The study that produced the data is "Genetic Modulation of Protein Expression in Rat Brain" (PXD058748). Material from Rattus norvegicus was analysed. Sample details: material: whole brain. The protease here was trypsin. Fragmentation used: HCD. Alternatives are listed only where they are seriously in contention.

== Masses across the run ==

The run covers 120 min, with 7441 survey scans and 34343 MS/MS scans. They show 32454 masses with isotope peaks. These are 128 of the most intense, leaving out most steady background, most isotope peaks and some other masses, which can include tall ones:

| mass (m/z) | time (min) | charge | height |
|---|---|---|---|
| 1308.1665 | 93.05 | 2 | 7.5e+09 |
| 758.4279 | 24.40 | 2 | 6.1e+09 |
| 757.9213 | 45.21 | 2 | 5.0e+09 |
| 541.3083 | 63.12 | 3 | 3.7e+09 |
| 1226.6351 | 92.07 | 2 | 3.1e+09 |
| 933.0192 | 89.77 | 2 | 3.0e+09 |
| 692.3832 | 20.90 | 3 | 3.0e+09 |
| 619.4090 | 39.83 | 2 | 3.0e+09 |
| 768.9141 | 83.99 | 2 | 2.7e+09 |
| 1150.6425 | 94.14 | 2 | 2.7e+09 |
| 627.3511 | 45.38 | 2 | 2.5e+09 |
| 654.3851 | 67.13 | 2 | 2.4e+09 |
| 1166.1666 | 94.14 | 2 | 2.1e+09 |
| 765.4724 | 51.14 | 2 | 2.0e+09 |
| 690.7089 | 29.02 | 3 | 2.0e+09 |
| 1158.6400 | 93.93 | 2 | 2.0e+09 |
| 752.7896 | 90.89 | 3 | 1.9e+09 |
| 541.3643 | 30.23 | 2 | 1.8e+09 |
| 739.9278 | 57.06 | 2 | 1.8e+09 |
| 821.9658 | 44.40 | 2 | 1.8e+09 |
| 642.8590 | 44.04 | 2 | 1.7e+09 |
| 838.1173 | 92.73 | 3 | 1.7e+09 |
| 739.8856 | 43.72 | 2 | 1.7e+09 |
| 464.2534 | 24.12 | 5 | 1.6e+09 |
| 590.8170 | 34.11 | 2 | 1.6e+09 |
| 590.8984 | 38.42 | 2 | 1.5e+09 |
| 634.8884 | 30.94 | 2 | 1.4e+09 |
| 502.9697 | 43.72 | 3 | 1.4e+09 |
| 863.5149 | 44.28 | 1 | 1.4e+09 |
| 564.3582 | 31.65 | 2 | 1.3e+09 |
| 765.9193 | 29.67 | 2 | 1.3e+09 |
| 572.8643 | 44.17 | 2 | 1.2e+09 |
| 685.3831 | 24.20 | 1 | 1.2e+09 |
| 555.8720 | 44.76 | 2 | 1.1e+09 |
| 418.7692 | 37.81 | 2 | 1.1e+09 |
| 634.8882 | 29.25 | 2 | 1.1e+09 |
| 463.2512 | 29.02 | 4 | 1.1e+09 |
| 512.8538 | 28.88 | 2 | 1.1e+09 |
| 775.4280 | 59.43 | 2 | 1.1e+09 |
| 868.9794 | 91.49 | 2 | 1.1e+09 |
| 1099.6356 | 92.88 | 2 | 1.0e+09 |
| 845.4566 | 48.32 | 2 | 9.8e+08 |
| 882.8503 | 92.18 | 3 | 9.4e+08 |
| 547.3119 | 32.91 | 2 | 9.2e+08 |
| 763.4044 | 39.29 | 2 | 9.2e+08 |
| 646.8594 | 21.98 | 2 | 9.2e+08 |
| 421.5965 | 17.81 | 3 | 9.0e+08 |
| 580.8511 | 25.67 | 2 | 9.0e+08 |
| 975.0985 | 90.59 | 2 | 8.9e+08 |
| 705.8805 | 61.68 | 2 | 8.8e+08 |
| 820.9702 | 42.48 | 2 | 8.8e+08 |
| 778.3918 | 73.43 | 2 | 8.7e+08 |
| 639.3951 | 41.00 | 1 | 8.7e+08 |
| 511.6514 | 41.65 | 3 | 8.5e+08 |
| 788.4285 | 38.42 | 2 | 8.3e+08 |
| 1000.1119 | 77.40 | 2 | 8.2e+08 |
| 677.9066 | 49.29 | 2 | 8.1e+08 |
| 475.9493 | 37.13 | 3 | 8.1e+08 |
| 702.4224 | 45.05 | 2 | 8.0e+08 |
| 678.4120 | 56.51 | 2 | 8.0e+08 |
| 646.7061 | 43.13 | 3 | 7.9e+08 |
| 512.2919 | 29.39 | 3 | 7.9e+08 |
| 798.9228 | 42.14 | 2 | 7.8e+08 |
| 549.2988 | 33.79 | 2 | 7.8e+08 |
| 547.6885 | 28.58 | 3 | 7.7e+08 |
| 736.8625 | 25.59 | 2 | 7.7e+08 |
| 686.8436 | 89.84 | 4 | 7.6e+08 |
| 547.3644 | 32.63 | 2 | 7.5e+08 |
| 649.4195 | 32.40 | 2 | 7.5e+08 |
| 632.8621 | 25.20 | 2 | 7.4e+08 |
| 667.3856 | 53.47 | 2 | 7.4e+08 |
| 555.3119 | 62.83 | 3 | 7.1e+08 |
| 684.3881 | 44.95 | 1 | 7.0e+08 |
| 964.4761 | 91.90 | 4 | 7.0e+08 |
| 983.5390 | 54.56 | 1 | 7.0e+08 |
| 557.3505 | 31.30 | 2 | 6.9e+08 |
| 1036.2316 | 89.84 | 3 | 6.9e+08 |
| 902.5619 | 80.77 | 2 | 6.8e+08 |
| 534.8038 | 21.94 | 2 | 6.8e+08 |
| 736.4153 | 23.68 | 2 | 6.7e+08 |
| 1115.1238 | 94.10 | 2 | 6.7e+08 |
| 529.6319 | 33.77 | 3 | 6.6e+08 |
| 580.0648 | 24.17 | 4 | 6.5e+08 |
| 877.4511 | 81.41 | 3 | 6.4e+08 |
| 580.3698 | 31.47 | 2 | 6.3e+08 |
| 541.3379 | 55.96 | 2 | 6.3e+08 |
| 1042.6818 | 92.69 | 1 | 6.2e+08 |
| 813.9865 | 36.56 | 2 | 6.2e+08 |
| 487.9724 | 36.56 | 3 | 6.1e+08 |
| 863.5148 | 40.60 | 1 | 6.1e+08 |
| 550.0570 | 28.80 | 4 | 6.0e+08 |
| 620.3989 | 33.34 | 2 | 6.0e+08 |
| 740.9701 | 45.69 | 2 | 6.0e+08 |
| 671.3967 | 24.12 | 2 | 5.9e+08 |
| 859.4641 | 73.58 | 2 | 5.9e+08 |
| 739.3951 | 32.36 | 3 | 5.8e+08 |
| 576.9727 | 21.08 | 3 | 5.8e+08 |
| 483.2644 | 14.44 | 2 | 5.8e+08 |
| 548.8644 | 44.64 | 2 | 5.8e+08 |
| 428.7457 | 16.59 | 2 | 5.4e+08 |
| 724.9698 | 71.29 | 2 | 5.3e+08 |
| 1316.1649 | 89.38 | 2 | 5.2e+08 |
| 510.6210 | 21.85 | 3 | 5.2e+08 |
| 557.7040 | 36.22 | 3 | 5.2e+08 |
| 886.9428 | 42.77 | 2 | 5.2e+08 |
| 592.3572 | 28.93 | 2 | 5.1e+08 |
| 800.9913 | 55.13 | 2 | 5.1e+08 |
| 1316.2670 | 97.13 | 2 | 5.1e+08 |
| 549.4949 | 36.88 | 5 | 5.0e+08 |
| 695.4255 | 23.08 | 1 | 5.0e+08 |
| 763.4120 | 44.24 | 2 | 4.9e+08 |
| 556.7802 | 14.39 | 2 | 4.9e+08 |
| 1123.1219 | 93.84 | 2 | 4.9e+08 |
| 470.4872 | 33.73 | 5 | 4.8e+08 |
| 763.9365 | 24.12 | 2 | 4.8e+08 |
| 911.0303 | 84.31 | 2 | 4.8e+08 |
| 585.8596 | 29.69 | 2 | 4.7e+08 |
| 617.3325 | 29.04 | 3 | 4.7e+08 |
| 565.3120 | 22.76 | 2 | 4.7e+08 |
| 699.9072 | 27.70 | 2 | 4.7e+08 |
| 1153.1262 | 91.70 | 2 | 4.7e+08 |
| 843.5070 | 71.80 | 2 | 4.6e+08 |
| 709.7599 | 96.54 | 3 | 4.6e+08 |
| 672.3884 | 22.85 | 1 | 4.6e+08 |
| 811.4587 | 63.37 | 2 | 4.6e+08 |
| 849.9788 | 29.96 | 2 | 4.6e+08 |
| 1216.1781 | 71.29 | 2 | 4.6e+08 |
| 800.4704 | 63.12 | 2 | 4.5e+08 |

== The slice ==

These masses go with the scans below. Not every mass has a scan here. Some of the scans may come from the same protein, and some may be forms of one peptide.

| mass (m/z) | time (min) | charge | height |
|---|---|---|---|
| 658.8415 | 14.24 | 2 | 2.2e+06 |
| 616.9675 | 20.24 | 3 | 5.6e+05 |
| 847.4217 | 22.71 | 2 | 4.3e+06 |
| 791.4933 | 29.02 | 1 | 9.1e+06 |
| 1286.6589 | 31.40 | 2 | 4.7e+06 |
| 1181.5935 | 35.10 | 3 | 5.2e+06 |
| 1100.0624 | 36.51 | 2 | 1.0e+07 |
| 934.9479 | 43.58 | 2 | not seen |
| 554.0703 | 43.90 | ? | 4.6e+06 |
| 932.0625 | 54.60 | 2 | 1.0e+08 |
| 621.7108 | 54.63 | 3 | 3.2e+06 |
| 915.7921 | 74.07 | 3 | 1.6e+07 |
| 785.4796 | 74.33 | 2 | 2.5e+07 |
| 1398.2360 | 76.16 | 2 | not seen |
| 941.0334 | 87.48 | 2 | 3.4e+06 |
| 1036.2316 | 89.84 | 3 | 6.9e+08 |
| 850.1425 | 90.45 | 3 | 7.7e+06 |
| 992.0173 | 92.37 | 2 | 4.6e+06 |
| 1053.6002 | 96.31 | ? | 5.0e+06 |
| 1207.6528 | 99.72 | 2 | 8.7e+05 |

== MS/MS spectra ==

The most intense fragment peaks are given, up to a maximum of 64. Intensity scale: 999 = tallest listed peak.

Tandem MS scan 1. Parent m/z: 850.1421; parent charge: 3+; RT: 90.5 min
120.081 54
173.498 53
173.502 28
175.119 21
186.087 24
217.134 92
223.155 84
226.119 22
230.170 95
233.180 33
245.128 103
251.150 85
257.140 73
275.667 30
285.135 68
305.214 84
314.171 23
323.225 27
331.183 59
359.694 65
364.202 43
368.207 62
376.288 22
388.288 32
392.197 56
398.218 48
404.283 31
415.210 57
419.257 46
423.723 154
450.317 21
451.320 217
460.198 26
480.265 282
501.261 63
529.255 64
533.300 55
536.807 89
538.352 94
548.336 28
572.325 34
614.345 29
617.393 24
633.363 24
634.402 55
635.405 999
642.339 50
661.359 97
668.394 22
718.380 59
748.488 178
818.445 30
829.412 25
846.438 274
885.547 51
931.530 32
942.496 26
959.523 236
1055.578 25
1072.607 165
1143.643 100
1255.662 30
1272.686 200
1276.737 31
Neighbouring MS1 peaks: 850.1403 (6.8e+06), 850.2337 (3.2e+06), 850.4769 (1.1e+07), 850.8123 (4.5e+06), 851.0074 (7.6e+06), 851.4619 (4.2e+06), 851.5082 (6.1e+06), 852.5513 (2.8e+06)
Peptide matches:
1. [+304.2071]-NNQGQLIAEPFFHLPSK[+304.2071] (0.99)
Source protein: Protein polybromo-1 (rCG_42310, A6KG07)
Annotated peaks:
m/z 451.32: y1
m/z 538.35: y2
m/z 635.41: y3
m/z 748.49: y4
m/z 885.55: y5
m/z 1276.74: y8
m/z 419.26: b1
m/z 533.30: b2
m/z 661.36: b3
m/z 718.38: b4
m/z 846.44: b5
m/z 959.52: b6
m/z 1072.61: b7
m/z 1143.64: b8
m/z 1272.69: b9
m/z 617.39: y3-18
m/z 829.41: b5-17
m/z 942.50: b6-17
m/z 1055.58: b7-17
m/z 1255.66: b9-17
m/z 633.36: a3
m/z 818.45: a5
m/z 931.53: a6
m/z 186.09: int QG
m/z 217.13: int PF-28
m/z 223.16: int HL-28
m/z 245.13: int PF
m/z 251.15: int HL
m/z 257.14: int FH-28
m/z 285.14: int FH
m/z 314.17: int IAE
m/z 392.20: int PFF
m/z 398.22: int FHL
m/z 529.26: int PFFH
m/z 642.34: int PFFHL
m/z 120.08: imm F
m/z 305.21: intact tag

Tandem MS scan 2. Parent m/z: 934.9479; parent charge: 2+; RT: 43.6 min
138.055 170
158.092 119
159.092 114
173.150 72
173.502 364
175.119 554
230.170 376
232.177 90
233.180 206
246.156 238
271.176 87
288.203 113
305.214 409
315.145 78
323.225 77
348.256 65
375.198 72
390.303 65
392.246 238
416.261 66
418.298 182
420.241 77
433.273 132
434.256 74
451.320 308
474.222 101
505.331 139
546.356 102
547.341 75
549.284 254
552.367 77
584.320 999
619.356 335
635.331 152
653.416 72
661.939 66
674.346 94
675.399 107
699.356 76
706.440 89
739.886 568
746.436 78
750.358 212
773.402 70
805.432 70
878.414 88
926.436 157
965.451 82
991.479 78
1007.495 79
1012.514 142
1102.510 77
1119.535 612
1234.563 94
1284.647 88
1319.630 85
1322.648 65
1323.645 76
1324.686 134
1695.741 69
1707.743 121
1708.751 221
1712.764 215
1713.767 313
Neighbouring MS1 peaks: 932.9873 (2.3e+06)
Peptide matches:
1. [+304.2071]-SNEDQSMGNWQIR (0.99)
Source protein: a variant or close relative of Prelamin-A/C (Lmna, P48679)
Annotated peaks:
m/z 175.12: y1
m/z 288.20: y2
m/z 416.26: y3
m/z 773.40: y6
m/z 991.48: y8
m/z 1119.54: y9
m/z 1234.56: y10
m/z 392.25: b1
m/z 635.33: b3
m/z 750.36: b4
m/z 878.41: b5
m/z 965.45: b6
m/z 158.09: y1-17
m/z 271.18: y2-17
m/z 699.36: y5-17
m/z 1102.51: y9-17
m/z 926.44: prec-17^2
m/z 159.09: imm W
m/z 305.21: intact tag

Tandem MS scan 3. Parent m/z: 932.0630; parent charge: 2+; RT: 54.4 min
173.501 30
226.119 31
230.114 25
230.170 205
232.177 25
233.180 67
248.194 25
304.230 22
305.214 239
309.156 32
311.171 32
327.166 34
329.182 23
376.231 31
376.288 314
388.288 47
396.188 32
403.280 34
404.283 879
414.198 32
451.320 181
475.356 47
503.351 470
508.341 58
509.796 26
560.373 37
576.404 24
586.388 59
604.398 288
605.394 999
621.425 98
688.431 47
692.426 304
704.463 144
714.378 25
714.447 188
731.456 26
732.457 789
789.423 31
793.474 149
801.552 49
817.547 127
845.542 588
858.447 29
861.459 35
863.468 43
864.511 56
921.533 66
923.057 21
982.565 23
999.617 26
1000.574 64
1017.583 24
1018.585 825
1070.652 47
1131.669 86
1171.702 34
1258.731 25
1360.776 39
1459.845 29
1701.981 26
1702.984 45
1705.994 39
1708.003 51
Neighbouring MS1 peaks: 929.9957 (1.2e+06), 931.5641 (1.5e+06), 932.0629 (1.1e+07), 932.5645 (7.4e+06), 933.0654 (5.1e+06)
Peptide matches:
1. [+304.2071]-VVTQLPGATSPGK[+304.2071] (0.99)
Source protein: G protein-regulated inducer of neurite outgrowth 1 (Gprin1, A0A8I6AJM0)
Annotated peaks:
m/z 451.32: y1
m/z 508.34: y2
m/z 605.39: y3
m/z 692.43: y4
m/z 793.47: y5
m/z 864.51: y6
m/z 921.53: y7
m/z 1018.59: y8
m/z 509.80: y8^2
m/z 1131.67: y9
m/z 1360.78: y11
m/z 1459.85: y12
m/z 404.28: b1
m/z 503.35: b2
m/z 604.40: b3
m/z 732.46: b4
m/z 845.54: b5
m/z 999.62: b7
m/z 1070.65: b8
m/z 1171.70: b9
m/z 1258.73: b10
m/z 1000.57: y8-18
m/z 586.39: b3-18
m/z 714.45: b4-18
m/z 376.29: a1
m/z 475.36: a2
m/z 576.40: a3
m/z 704.46: a4
m/z 817.55: a5
m/z 923.06: prec-18^2
m/z 226.12: int PGA
m/z 230.11: int TQ
m/z 311.17: int VTQ-18
m/z 327.17: int PGAT
m/z 329.18: int VTQ
m/z 414.20: int PGATS
m/z 305.21: intact tag

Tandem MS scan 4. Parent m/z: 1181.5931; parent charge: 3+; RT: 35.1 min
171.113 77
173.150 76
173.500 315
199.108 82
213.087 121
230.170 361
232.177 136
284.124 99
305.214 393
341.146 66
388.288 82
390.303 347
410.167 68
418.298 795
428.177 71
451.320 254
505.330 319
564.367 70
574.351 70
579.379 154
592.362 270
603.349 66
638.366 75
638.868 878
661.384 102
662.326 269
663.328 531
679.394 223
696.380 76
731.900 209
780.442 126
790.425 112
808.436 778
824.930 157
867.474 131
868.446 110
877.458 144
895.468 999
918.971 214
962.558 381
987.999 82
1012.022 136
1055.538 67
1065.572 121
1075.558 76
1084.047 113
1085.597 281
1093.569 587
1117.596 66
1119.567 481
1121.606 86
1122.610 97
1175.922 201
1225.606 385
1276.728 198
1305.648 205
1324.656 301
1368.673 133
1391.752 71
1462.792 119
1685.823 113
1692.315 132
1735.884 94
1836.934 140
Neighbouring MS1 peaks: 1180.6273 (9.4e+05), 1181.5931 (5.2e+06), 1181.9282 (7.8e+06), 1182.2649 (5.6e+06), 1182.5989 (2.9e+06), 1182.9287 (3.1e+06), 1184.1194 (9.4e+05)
Peptide matches:
1. [+304.2071]-LSSSESPTPDAGSSVTSGEADASRPGTQQK[+304.2071] (0.99)
Source protein: Kinesin family member 21A (Kif21a, A0A8I6A1X3)
Annotated peaks:
m/z 451.32: y1
m/z 579.38: y2
m/z 962.56: y6
m/z 603.35: y8^2
m/z 1276.73: y9
m/z 638.87: y9^2
m/z 1391.75: y10
m/z 696.38: y10^2
m/z 1462.79: y11
m/z 731.90: y11^2
m/z 824.93: y13^2
m/z 1735.88: y14
m/z 868.45: y14^2
m/z 1836.93: y15
m/z 918.97: y15^2
m/z 1012.02: y17^2
m/z 1055.54: y18^2
m/z 1084.05: y19^2
m/z 1119.57: y20^2
m/z 1225.61: y22^2
m/z 1324.66: y24^2
m/z 418.30: b1
m/z 505.33: b2
m/z 592.36: b3
m/z 679.39: b4
m/z 808.44: b5
m/z 895.47: b6
m/z 1093.57: b8
m/z 1305.65: b10
m/z 574.35: b3-18
m/z 661.38: b4-18
m/z 790.43: b5-18
m/z 877.46: b6-18
m/z 1075.56: b8-18
m/z 390.30: a1
m/z 564.37: a3
m/z 780.44: a5
m/z 867.47: a6
m/z 1065.57: a8
m/z 1175.92: prec-17^3
m/z 171.11: int PT-28
m/z 199.11: int PT
m/z 213.09: int PD
m/z 284.12: int PDA
m/z 341.15: int PDAG
m/z 428.18: int PDAGS
m/z 305.21: intact tag

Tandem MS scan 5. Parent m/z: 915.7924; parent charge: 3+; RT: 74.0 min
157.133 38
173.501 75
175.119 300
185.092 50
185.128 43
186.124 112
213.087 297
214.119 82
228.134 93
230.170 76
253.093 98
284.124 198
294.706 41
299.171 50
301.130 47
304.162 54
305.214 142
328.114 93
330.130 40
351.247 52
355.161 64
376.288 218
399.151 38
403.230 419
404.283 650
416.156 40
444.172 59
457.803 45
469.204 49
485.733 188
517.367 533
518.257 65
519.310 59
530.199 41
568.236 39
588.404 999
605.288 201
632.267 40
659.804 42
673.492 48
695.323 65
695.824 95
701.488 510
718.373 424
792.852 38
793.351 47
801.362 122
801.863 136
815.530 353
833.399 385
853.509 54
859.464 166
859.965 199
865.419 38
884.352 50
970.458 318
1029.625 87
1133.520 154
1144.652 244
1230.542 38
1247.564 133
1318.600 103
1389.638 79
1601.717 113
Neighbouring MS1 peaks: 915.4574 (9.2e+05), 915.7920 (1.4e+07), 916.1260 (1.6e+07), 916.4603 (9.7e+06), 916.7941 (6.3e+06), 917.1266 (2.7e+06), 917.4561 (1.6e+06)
Peptide matches:
1. [+304.2071]-VIAINVDDPDAANYHDISDVER (0.99)
Source protein: inorganic diphosphatase (Ppa1, Q499R7)
Annotated peaks:
m/z 175.12: y1
m/z 304.16: y2
m/z 403.23: y3
m/z 518.26: y4
m/z 605.29: y5
m/z 718.37: y6
m/z 833.40: y7
m/z 970.46: y8
m/z 485.73: y8^2
m/z 1133.52: y9
m/z 1247.56: y10
m/z 1318.60: y11
m/z 659.80: y11^2
m/z 1389.64: y12
m/z 695.32: y12^2
m/z 1601.72: y14
m/z 801.36: y14^2
m/z 404.28: b1
m/z 517.37: b2
m/z 588.40: b3
m/z 701.49: b4
m/z 815.53: b5
m/z 1029.63: b7
m/z 1144.65: b8
m/z 1230.54: y10-17
m/z 792.85: y14-17^2
m/z 376.29: a1
m/z 673.49: a4
m/z 157.13: int IA-28
m/z 185.09: int DP-28
m/z 185.13: int IA
m/z 186.12: int NV-28
m/z 213.09: int DP
m/z 214.12: int NV
m/z 228.13: int IN
m/z 253.09: int HD
m/z 284.12: int PDA
m/z 299.17: int AIN
m/z 301.13: int YH
m/z 328.11: int DDP
m/z 330.13: int VDD
m/z 355.16: int PDAA
m/z 399.15: int DPDA
m/z 416.16: int YHD
m/z 444.17: int NVDD
m/z 469.20: int PDAAN
m/z 530.20: int NYHD
m/z 632.27: int PDAANY
m/z 305.21: intact tag
m/z 695.82: y12^2+i
m/z 793.35: y14-17^2+i
m/z 801.86: y14^2+i

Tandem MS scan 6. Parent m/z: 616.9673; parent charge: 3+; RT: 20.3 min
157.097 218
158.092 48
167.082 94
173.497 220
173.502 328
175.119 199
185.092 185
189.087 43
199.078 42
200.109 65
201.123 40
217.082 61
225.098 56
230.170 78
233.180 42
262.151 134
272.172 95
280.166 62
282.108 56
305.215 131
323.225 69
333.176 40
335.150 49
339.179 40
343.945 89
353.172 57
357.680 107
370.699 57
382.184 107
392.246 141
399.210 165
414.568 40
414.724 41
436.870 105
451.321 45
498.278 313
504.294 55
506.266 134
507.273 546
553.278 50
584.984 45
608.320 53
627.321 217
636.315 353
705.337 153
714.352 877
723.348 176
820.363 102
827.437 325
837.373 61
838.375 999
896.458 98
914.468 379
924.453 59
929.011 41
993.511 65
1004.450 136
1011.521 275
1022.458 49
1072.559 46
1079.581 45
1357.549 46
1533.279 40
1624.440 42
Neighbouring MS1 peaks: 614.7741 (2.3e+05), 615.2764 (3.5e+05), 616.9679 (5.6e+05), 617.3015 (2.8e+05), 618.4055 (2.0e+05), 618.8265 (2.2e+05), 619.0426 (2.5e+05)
Peptide matches:
1. [+304.2071]-SDESDPSLSEVHSR (0.99)
Source protein: Kinesin family member 21A (Kif21a, A0A8I6A1X3)
Annotated peaks:
m/z 175.12: y1
m/z 262.15: y2
m/z 399.21: y3
m/z 200.11: y3^2
m/z 498.28: y4
m/z 627.32: y5
m/z 714.35: y6
m/z 357.68: y6^2
m/z 827.44: y7
m/z 914.47: y8
m/z 1011.52: y9
m/z 506.27: y9^2
m/z 392.25: b1
m/z 507.27: b2
m/z 636.32: b3
m/z 723.35: b4
m/z 838.38: b5
m/z 1022.46: b7
m/z 158.09: y1-17
m/z 382.18: y3-17
m/z 896.46: y8-18
m/z 993.51: y9-18
m/z 705.34: b4-18
m/z 820.36: b5-18
m/z 1004.45: b7-18
m/z 608.32: a3
m/z 157.10: int PS-28
m/z 167.08: int PS-18
m/z 185.09: int PS
m/z 189.09: int ES-28
m/z 201.12: int SL
m/z 217.08: int ES
m/z 225.10: int HS
m/z 305.22: intact tag

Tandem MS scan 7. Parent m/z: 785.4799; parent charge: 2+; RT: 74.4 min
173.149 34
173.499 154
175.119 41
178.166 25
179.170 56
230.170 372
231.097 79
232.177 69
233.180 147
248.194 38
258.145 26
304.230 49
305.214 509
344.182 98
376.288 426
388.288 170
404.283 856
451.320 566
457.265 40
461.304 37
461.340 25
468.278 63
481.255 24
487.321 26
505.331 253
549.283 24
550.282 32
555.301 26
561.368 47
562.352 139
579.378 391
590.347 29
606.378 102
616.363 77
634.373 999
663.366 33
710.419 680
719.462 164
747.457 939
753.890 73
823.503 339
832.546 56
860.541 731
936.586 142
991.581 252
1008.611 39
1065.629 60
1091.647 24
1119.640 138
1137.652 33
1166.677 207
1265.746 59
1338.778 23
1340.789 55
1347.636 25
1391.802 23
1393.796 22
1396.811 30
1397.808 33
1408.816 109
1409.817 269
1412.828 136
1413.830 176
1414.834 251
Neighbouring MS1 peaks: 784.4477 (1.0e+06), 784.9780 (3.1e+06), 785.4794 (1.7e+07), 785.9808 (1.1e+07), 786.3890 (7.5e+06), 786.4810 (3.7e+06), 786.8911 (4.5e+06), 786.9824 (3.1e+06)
Peptide matches:
1. [+304.2071]-VTEIIMQK[+304.2071] (0.99)
Source protein: Kinesin family member 21A (Kif21a, A0A8I6A1X3)
Annotated peaks:
m/z 451.32: y1
m/z 579.38: y2
m/z 710.42: y3
m/z 823.50: y4
m/z 936.59: y5
m/z 1065.63: y6
m/z 1166.68: y7
m/z 404.28: b1
m/z 505.33: b2
m/z 634.37: b3
m/z 747.46: b4
m/z 860.54: b5
m/z 991.58: b6
m/z 1119.64: b7
m/z 561.37: y2-18
m/z 562.35: y2-17
m/z 487.32: b2-18
m/z 616.36: b3-18
m/z 376.29: a1
m/z 606.38: a3
m/z 719.46: a4
m/z 832.55: a5
m/z 1091.65: a7
m/z 231.10: int TE
m/z 344.18: int TEI
m/z 457.27: int TEII
m/z 305.21: intact tag

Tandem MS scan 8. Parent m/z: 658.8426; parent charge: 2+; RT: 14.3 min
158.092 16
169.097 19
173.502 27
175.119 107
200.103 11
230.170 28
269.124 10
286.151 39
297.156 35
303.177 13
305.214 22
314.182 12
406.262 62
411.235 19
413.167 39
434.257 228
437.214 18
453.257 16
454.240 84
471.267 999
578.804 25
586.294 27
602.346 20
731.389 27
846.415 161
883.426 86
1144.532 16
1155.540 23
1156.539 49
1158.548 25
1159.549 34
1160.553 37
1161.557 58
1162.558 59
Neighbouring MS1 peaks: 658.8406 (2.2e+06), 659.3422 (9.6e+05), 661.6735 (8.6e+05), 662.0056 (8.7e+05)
Peptide matches:
1. [+304.2071]-EPAEDPAQR (0.99)
Source protein: tRNA (guanine(26)-N(2))-dimethyltransferase (Trmt1, A0A140UHW6)
Annotated peaks:
m/z 175.12: y1
m/z 303.18: y2
m/z 471.27: y4
m/z 586.29: y5
m/z 883.43: y8
m/z 434.26: b1
m/z 602.35: b3
m/z 731.39: b4
m/z 846.42: b5
m/z 158.09: y1-17
m/z 286.15: y2-17
m/z 453.26: y4-18
m/z 454.24: y4-17
m/z 406.26: a1
m/z 169.10: int PA
m/z 200.10: int AQ
m/z 297.16: int PAQ
m/z 413.17: int PAED
m/z 305.21: intact tag

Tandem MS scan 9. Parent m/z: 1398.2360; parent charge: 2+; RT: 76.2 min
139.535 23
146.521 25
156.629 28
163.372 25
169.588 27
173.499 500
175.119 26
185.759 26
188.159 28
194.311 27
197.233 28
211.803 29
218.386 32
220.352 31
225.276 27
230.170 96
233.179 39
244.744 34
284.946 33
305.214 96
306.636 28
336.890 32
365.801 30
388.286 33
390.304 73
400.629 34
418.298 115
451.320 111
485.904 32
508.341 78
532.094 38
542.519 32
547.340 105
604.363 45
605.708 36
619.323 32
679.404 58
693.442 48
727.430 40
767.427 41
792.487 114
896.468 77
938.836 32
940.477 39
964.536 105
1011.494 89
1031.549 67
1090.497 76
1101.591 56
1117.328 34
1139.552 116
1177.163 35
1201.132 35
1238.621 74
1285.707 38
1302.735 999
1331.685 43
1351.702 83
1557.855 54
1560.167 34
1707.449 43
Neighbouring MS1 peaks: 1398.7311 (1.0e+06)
Peptide matches:
1. [+304.2071]-IEGYEDQVLITEHGDLGNGK[+304.2071] (0.99)
Source protein: F-actin-capping protein subunit alpha-2 (Capza2, Q3T1K5)
Annotated peaks:
m/z 451.32: y1
m/z 508.34: y2
m/z 679.40: y4
m/z 792.49: y5
m/z 964.54: y7
m/z 1101.59: y8
m/z 1331.69: y10
m/z 1557.86: y12
m/z 418.30: b1
m/z 547.34: b2
m/z 604.36: b3
m/z 767.43: b4
m/z 896.47: b5
m/z 1011.49: b6
m/z 1139.55: b7
m/z 1238.62: b8
m/z 1351.70: b9
m/z 390.30: a1
m/z 305.21: intact tag

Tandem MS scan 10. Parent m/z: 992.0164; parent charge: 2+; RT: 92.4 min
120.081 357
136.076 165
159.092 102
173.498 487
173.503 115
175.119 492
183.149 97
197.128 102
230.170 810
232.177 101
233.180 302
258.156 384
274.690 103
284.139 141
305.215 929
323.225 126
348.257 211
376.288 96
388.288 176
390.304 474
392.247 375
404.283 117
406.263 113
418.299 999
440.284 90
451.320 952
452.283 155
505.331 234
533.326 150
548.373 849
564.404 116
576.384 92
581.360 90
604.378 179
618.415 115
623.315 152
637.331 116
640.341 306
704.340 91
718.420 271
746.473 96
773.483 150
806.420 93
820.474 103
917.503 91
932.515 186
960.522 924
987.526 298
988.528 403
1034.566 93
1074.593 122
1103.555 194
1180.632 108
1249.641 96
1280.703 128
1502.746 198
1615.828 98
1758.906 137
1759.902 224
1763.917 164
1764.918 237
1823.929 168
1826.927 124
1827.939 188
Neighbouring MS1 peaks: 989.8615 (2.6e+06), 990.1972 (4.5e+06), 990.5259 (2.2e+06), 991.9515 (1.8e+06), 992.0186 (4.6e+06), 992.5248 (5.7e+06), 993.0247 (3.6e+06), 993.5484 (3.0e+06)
Peptide matches:
1. [+304.2071]-LWNVDTFVPVGEM[+15.9949]R (0.98)
Source protein: Kinesin family member 21A (Kif21a, A0A8I6A1X3)
Annotated peaks:
m/z 175.12: y1
m/z 704.34: y6
m/z 418.30: b1
m/z 604.38: b2
m/z 718.42: b3
m/z 932.52: b5
m/z 1180.63: b7
m/z 258.16: y2-64
m/z 640.34: y6-64
m/z 987.53: y9-64
m/z 390.30: a1
m/z 576.38: a2
m/z 120.08: imm F
m/z 159.09: imm W
m/z 305.22: intact tag

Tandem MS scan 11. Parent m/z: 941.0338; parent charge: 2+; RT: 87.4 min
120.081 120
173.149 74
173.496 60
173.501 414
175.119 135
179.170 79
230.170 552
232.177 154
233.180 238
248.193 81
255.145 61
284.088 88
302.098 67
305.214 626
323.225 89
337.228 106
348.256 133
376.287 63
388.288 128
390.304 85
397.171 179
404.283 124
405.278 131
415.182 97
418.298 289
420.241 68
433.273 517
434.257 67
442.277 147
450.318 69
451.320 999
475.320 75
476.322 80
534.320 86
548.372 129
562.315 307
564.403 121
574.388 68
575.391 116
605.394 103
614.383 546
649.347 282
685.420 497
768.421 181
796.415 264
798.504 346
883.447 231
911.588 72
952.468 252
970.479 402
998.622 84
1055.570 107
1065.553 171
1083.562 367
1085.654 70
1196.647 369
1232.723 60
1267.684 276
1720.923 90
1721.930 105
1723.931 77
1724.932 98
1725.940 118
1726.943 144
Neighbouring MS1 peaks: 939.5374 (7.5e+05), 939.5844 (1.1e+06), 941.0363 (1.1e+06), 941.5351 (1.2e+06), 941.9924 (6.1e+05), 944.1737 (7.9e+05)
Peptide matches:
1. [+304.2071]-QESFSSILAYK[+304.2071] (0.99)
Source protein: Cholesterol transporter ABCA5 (Abca5, Q8CF82)
Annotated peaks:
m/z 451.32: y1
m/z 614.38: y2
m/z 685.42: y3
m/z 798.50: y4
m/z 911.59: y5
m/z 998.62: y6
m/z 1085.65: y7
m/z 1232.72: y8
m/z 433.27: b1
m/z 562.32: b2
m/z 649.35: b3
m/z 796.42: b4
m/z 883.45: b5
m/z 970.48: b6
m/z 1083.56: b7
m/z 1196.65: b8
m/z 1267.68: b9
m/z 952.47: b6-18
m/z 1065.55: b7-18
m/z 405.28: a1
m/z 534.32: a2
m/z 768.42: a4
m/z 1055.57: a7
m/z 120.08: imm F
m/z 305.21: intact tag

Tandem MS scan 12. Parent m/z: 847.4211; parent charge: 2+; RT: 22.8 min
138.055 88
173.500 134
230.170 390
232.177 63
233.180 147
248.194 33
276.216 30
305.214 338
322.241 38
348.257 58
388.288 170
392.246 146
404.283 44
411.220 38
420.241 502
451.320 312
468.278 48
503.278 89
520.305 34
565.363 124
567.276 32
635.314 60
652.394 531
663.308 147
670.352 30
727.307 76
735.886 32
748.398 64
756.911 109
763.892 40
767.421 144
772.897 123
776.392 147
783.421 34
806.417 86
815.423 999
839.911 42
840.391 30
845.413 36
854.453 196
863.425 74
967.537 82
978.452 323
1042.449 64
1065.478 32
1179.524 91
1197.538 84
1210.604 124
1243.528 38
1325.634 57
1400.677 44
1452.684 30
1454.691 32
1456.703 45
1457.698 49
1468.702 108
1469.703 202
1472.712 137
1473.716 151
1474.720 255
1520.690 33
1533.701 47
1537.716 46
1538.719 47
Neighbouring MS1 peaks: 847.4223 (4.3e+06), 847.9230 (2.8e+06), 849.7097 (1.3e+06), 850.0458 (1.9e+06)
Peptide matches:
1. [+304.2071]-DM[+15.9949]C[+57.0215]LSDSNK[+304.2071] (0.99)
Source protein: Synaptic vesicle glycoprotein 2A (Sv2a, Q02563)
Annotated peaks:
m/z 451.32: y1
m/z 565.36: y2
m/z 652.39: y3
m/z 767.42: y4
m/z 854.45: y5
m/z 967.54: y6
m/z 420.24: b1
m/z 567.28: b2
m/z 727.31: b3
m/z 840.39: b4
m/z 1042.45: b6
m/z 1243.53: b8
m/z 1210.60: y8-64
m/z 503.28: b2-64
m/z 663.31: b3-64
m/z 776.39: b4-64
m/z 863.43: b5-64
m/z 978.45: b6-64
m/z 1065.48: b7-64
m/z 1179.52: b8-64
m/z 392.25: a1
m/z 815.42: prec-64^2
m/z 305.21: intact tag

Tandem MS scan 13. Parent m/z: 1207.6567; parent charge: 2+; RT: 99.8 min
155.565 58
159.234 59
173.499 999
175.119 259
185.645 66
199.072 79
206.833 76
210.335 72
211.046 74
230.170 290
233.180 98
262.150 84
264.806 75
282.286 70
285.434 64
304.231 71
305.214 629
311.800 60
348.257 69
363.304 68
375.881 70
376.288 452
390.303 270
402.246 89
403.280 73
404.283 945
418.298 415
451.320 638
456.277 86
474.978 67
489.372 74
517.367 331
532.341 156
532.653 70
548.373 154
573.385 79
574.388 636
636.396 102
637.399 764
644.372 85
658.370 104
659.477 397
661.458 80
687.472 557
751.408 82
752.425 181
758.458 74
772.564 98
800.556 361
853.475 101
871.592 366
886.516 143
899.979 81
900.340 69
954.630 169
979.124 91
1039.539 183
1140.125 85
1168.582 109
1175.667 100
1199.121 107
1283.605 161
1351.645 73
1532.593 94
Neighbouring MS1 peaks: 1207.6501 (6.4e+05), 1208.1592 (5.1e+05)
Peptide matches:
1. [+304.2071]-VLGILAM[+15.9949]IDEGETDWK[+304.2071] (0.99)
Source protein: inorganic diphosphatase (Ppa1, Q499R7)
Annotated peaks:
m/z 451.32: y1
m/z 637.40: y2
m/z 752.43: y3
m/z 853.48: y4
m/z 1039.54: y6
m/z 1168.58: y7
m/z 1283.61: y8
m/z 404.28: b1
m/z 517.37: b2
m/z 574.39: b3
m/z 687.47: b4
m/z 800.56: b5
m/z 871.59: b6
m/z 954.63: b7-64
m/z 376.29: a1
m/z 489.37: a2
m/z 659.48: a4
m/z 772.56: a5
m/z 1175.67: prec-64^2
m/z 305.21: intact tag

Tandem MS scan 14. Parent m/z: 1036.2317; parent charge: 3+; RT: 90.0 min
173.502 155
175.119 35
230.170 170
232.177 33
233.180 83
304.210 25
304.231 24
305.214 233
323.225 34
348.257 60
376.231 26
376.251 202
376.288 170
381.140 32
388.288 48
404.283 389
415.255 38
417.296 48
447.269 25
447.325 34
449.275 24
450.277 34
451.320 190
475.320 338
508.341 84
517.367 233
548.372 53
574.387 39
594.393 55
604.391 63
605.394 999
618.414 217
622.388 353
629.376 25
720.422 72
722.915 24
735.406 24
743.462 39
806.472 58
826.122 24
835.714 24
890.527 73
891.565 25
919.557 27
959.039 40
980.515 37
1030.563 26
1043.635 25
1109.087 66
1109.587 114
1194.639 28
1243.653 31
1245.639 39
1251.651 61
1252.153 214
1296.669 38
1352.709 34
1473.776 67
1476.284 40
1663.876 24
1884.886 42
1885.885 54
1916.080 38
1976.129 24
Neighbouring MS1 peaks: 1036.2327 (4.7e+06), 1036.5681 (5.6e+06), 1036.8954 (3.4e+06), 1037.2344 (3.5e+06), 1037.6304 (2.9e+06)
Peptide matches:
1. [+304.2071]-VLTPTQVMNRPSSISWDGLDPGK[+304.2071] (0.99)
Source protein: Phosphatidylethanolamine-binding protein 1 (Pebp1, P31044)
Annotated peaks:
m/z 451.32: y1
m/z 508.34: y2
m/z 605.39: y3
m/z 720.42: y4
m/z 890.53: y6
m/z 404.28: b1
m/z 517.37: b2
m/z 618.41: b3
m/z 1043.64: b7
m/z 722.92: b10^2
m/z 1109.09: b17^2
m/z 1251.65: b20^2
m/z 376.29: a1
m/z 1030.56: prec-17^3
m/z 305.21: intact tag
m/z 1109.59: b17^2+i

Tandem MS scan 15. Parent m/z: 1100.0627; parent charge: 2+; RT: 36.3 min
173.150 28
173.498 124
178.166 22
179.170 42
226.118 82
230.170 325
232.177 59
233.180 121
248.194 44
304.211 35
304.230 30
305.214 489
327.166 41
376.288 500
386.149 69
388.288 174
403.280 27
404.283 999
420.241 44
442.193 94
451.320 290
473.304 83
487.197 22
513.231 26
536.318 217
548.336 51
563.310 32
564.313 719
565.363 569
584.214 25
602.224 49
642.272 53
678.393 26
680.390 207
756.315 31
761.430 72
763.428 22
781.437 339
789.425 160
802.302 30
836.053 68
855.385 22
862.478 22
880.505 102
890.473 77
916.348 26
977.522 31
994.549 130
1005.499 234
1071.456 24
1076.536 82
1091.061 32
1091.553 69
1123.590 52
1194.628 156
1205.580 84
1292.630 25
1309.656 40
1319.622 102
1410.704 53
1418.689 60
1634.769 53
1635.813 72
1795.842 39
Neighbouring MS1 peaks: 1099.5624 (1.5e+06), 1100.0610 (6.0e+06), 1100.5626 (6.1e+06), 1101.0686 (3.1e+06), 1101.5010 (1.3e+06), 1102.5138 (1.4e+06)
Peptide matches:
1. [+304.2071]-VC[+57.0215]PQTDAENVTDNK[+304.2071] (0.99)
Source protein: Kinesin family member 21A (Kif21a, A0A8I6A1X3)
Annotated peaks:
m/z 451.32: y1
m/z 565.36: y2
m/z 680.39: y3
m/z 781.44: y4
m/z 880.51: y5
m/z 994.55: y6
m/z 1123.59: y7
m/z 1194.63: y8
m/z 1309.66: y9
m/z 1410.70: y10
m/z 1635.81: y12
m/z 1795.84: y13
m/z 404.28: b1
m/z 564.31: b2
m/z 789.43: b4
m/z 890.47: b5
m/z 1005.50: b6
m/z 1076.54: b7
m/z 1205.58: b8
m/z 1319.62: b9
m/z 1418.69: b10
m/z 1634.77: b12
m/z 548.34: y2-17
m/z 763.43: y4-18
m/z 977.52: y6-17
m/z 1292.63: y9-17
m/z 376.29: a1
m/z 536.32: a2
m/z 761.43: a4
m/z 862.48: a5
m/z 1091.06: prec-18^2
m/z 1091.55: prec-17^2
m/z 226.12: int PQ
m/z 327.17: int PQT
m/z 386.15: int C[+57.0215]PQ
m/z 442.19: int PQTD
m/z 487.20: int C[+57.0215]PQT
m/z 513.23: int PQTDA
m/z 642.27: int PQTDAE
m/z 305.21: intact tag

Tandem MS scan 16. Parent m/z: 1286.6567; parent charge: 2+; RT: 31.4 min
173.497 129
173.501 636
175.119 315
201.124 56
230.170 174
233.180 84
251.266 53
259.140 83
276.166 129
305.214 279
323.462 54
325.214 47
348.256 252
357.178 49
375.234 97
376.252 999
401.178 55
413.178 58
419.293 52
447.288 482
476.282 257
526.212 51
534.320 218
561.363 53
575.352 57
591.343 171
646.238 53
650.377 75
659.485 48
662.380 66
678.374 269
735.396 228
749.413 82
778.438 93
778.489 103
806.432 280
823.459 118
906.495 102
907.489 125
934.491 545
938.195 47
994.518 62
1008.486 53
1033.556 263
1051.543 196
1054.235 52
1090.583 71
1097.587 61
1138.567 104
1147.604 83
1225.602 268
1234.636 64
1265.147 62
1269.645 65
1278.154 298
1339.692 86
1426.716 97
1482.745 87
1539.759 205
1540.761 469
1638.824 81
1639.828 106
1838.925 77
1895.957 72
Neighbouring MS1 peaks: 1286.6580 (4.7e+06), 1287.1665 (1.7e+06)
Peptide matches:
1. [+304.2071]-AASGSGAQVGGSISSGSSASSVTVTR (0.99)
Source protein: Prelamin-A/C (Lmna, P48679)
Annotated peaks:
m/z 175.12: y1
m/z 276.17: y2
m/z 375.23: y3
m/z 476.28: y4
m/z 575.35: y5
m/z 662.38: y6
m/z 749.41: y7
m/z 907.49: y9
m/z 994.52: y10
m/z 1051.54: y11
m/z 1138.57: y12
m/z 1225.60: y13
m/z 1482.75: y16
m/z 1539.76: y17
m/z 1638.82: y18
m/z 376.25: b1
m/z 447.29: b2
m/z 534.32: b3
m/z 591.34: b4
m/z 678.37: b5
m/z 735.40: b6
m/z 806.43: b7
m/z 934.49: b8
m/z 1033.56: b9
m/z 1090.58: b10
m/z 1147.60: b11
m/z 1234.64: b12
m/z 259.14: y2-17
m/z 348.26: a1
m/z 419.29: a2
m/z 650.38: a5
m/z 778.44: a7
m/z 906.50: a8
m/z 1278.15: prec-17^2
m/z 201.12: int SI
m/z 305.21: intact tag
m/z 1639.83: y18+i

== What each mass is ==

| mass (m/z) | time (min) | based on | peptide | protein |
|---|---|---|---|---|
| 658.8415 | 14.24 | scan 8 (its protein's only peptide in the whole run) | [+304.2071]-EPAEDPAQR | Trmt1 (rests on one peptide) |
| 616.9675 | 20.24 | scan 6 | [+304.2071]-SDESDPSLSEVHSR | Kif21a |
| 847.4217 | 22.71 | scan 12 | [+304.2071]-DM[+15.9949]C[+57.0215]LSDSNK[+304.2071] | Sv2a |
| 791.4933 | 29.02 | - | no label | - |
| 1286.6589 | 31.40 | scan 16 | [+304.2071]-AASGSGAQVGGSISSGSSASSVTVTR | Lmna |
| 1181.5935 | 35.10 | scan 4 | [+304.2071]-LSSSESPTPDAGSSVTSGEADASRPGTQQK[+304.2071] | Kif21a |
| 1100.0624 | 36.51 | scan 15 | [+304.2071]-VC[+57.0215]PQTDAENVTDNK[+304.2071] | Kif21a |
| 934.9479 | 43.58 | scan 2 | [+304.2071]-SNEDQSMGNWQIR | a variant or close relative of Lmna |
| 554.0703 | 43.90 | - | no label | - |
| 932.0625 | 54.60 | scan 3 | [+304.2071]-VVTQLPGATSPGK[+304.2071] | Gprin1 |
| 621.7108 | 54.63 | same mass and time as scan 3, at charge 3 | [+304.2071]-VVTQLPGATSPGK[+304.2071] | Gprin1 |
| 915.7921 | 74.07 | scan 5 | [+304.2071]-VIAINVDDPDAANYHDISDVER | Ppa1 |
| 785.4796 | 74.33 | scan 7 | [+304.2071]-VTEIIMQK[+304.2071] | Kif21a |
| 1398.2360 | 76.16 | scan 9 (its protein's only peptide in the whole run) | [+304.2071]-IEGYEDQVLITEHGDLGNGK[+304.2071] | Capza2 (rests on one peptide) |
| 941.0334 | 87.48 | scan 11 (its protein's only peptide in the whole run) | [+304.2071]-QESFSSILAYK[+304.2071] | Abca5 (rests on one peptide) |
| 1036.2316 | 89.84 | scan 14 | [+304.2071]-VLTPTQVMNRPSSISWDGLDPGK[+304.2071] | Pebp1 |
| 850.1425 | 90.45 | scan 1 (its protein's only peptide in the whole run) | [+304.2071]-NNQGQLIAEPFFHLPSK[+304.2071] | Protein polybromo-1 (A6KG07) (rests on one peptide) |
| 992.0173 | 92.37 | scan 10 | [+304.2071]-LWNVDTFVPVGEM[+15.9949]R | Kif21a |
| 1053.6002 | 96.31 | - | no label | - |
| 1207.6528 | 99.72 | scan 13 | [+304.2071]-VLGILAM[+15.9949]IDEGETDWK[+304.2071] | Ppa1 |

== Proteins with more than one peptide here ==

- Scans 2 and 16: 2 peptides of Prelamin-A/C (Lmna, P48679) or of its close relatives.
- Scans 4, 6, 7, 10 and 15: 5 peptides of Kinesin family member 21A (Kif21a, A0A8I6A1X3). These scans cover residues 239-252, 841-870, 919-926, 1293-1306 and 1600-1613 of its 1664 residues.
- Scans 5 and 13: 2 peptides of inorganic diphosphatase (Ppa1, Q499R7). These scans cover residues 182-219 of its 331 residues.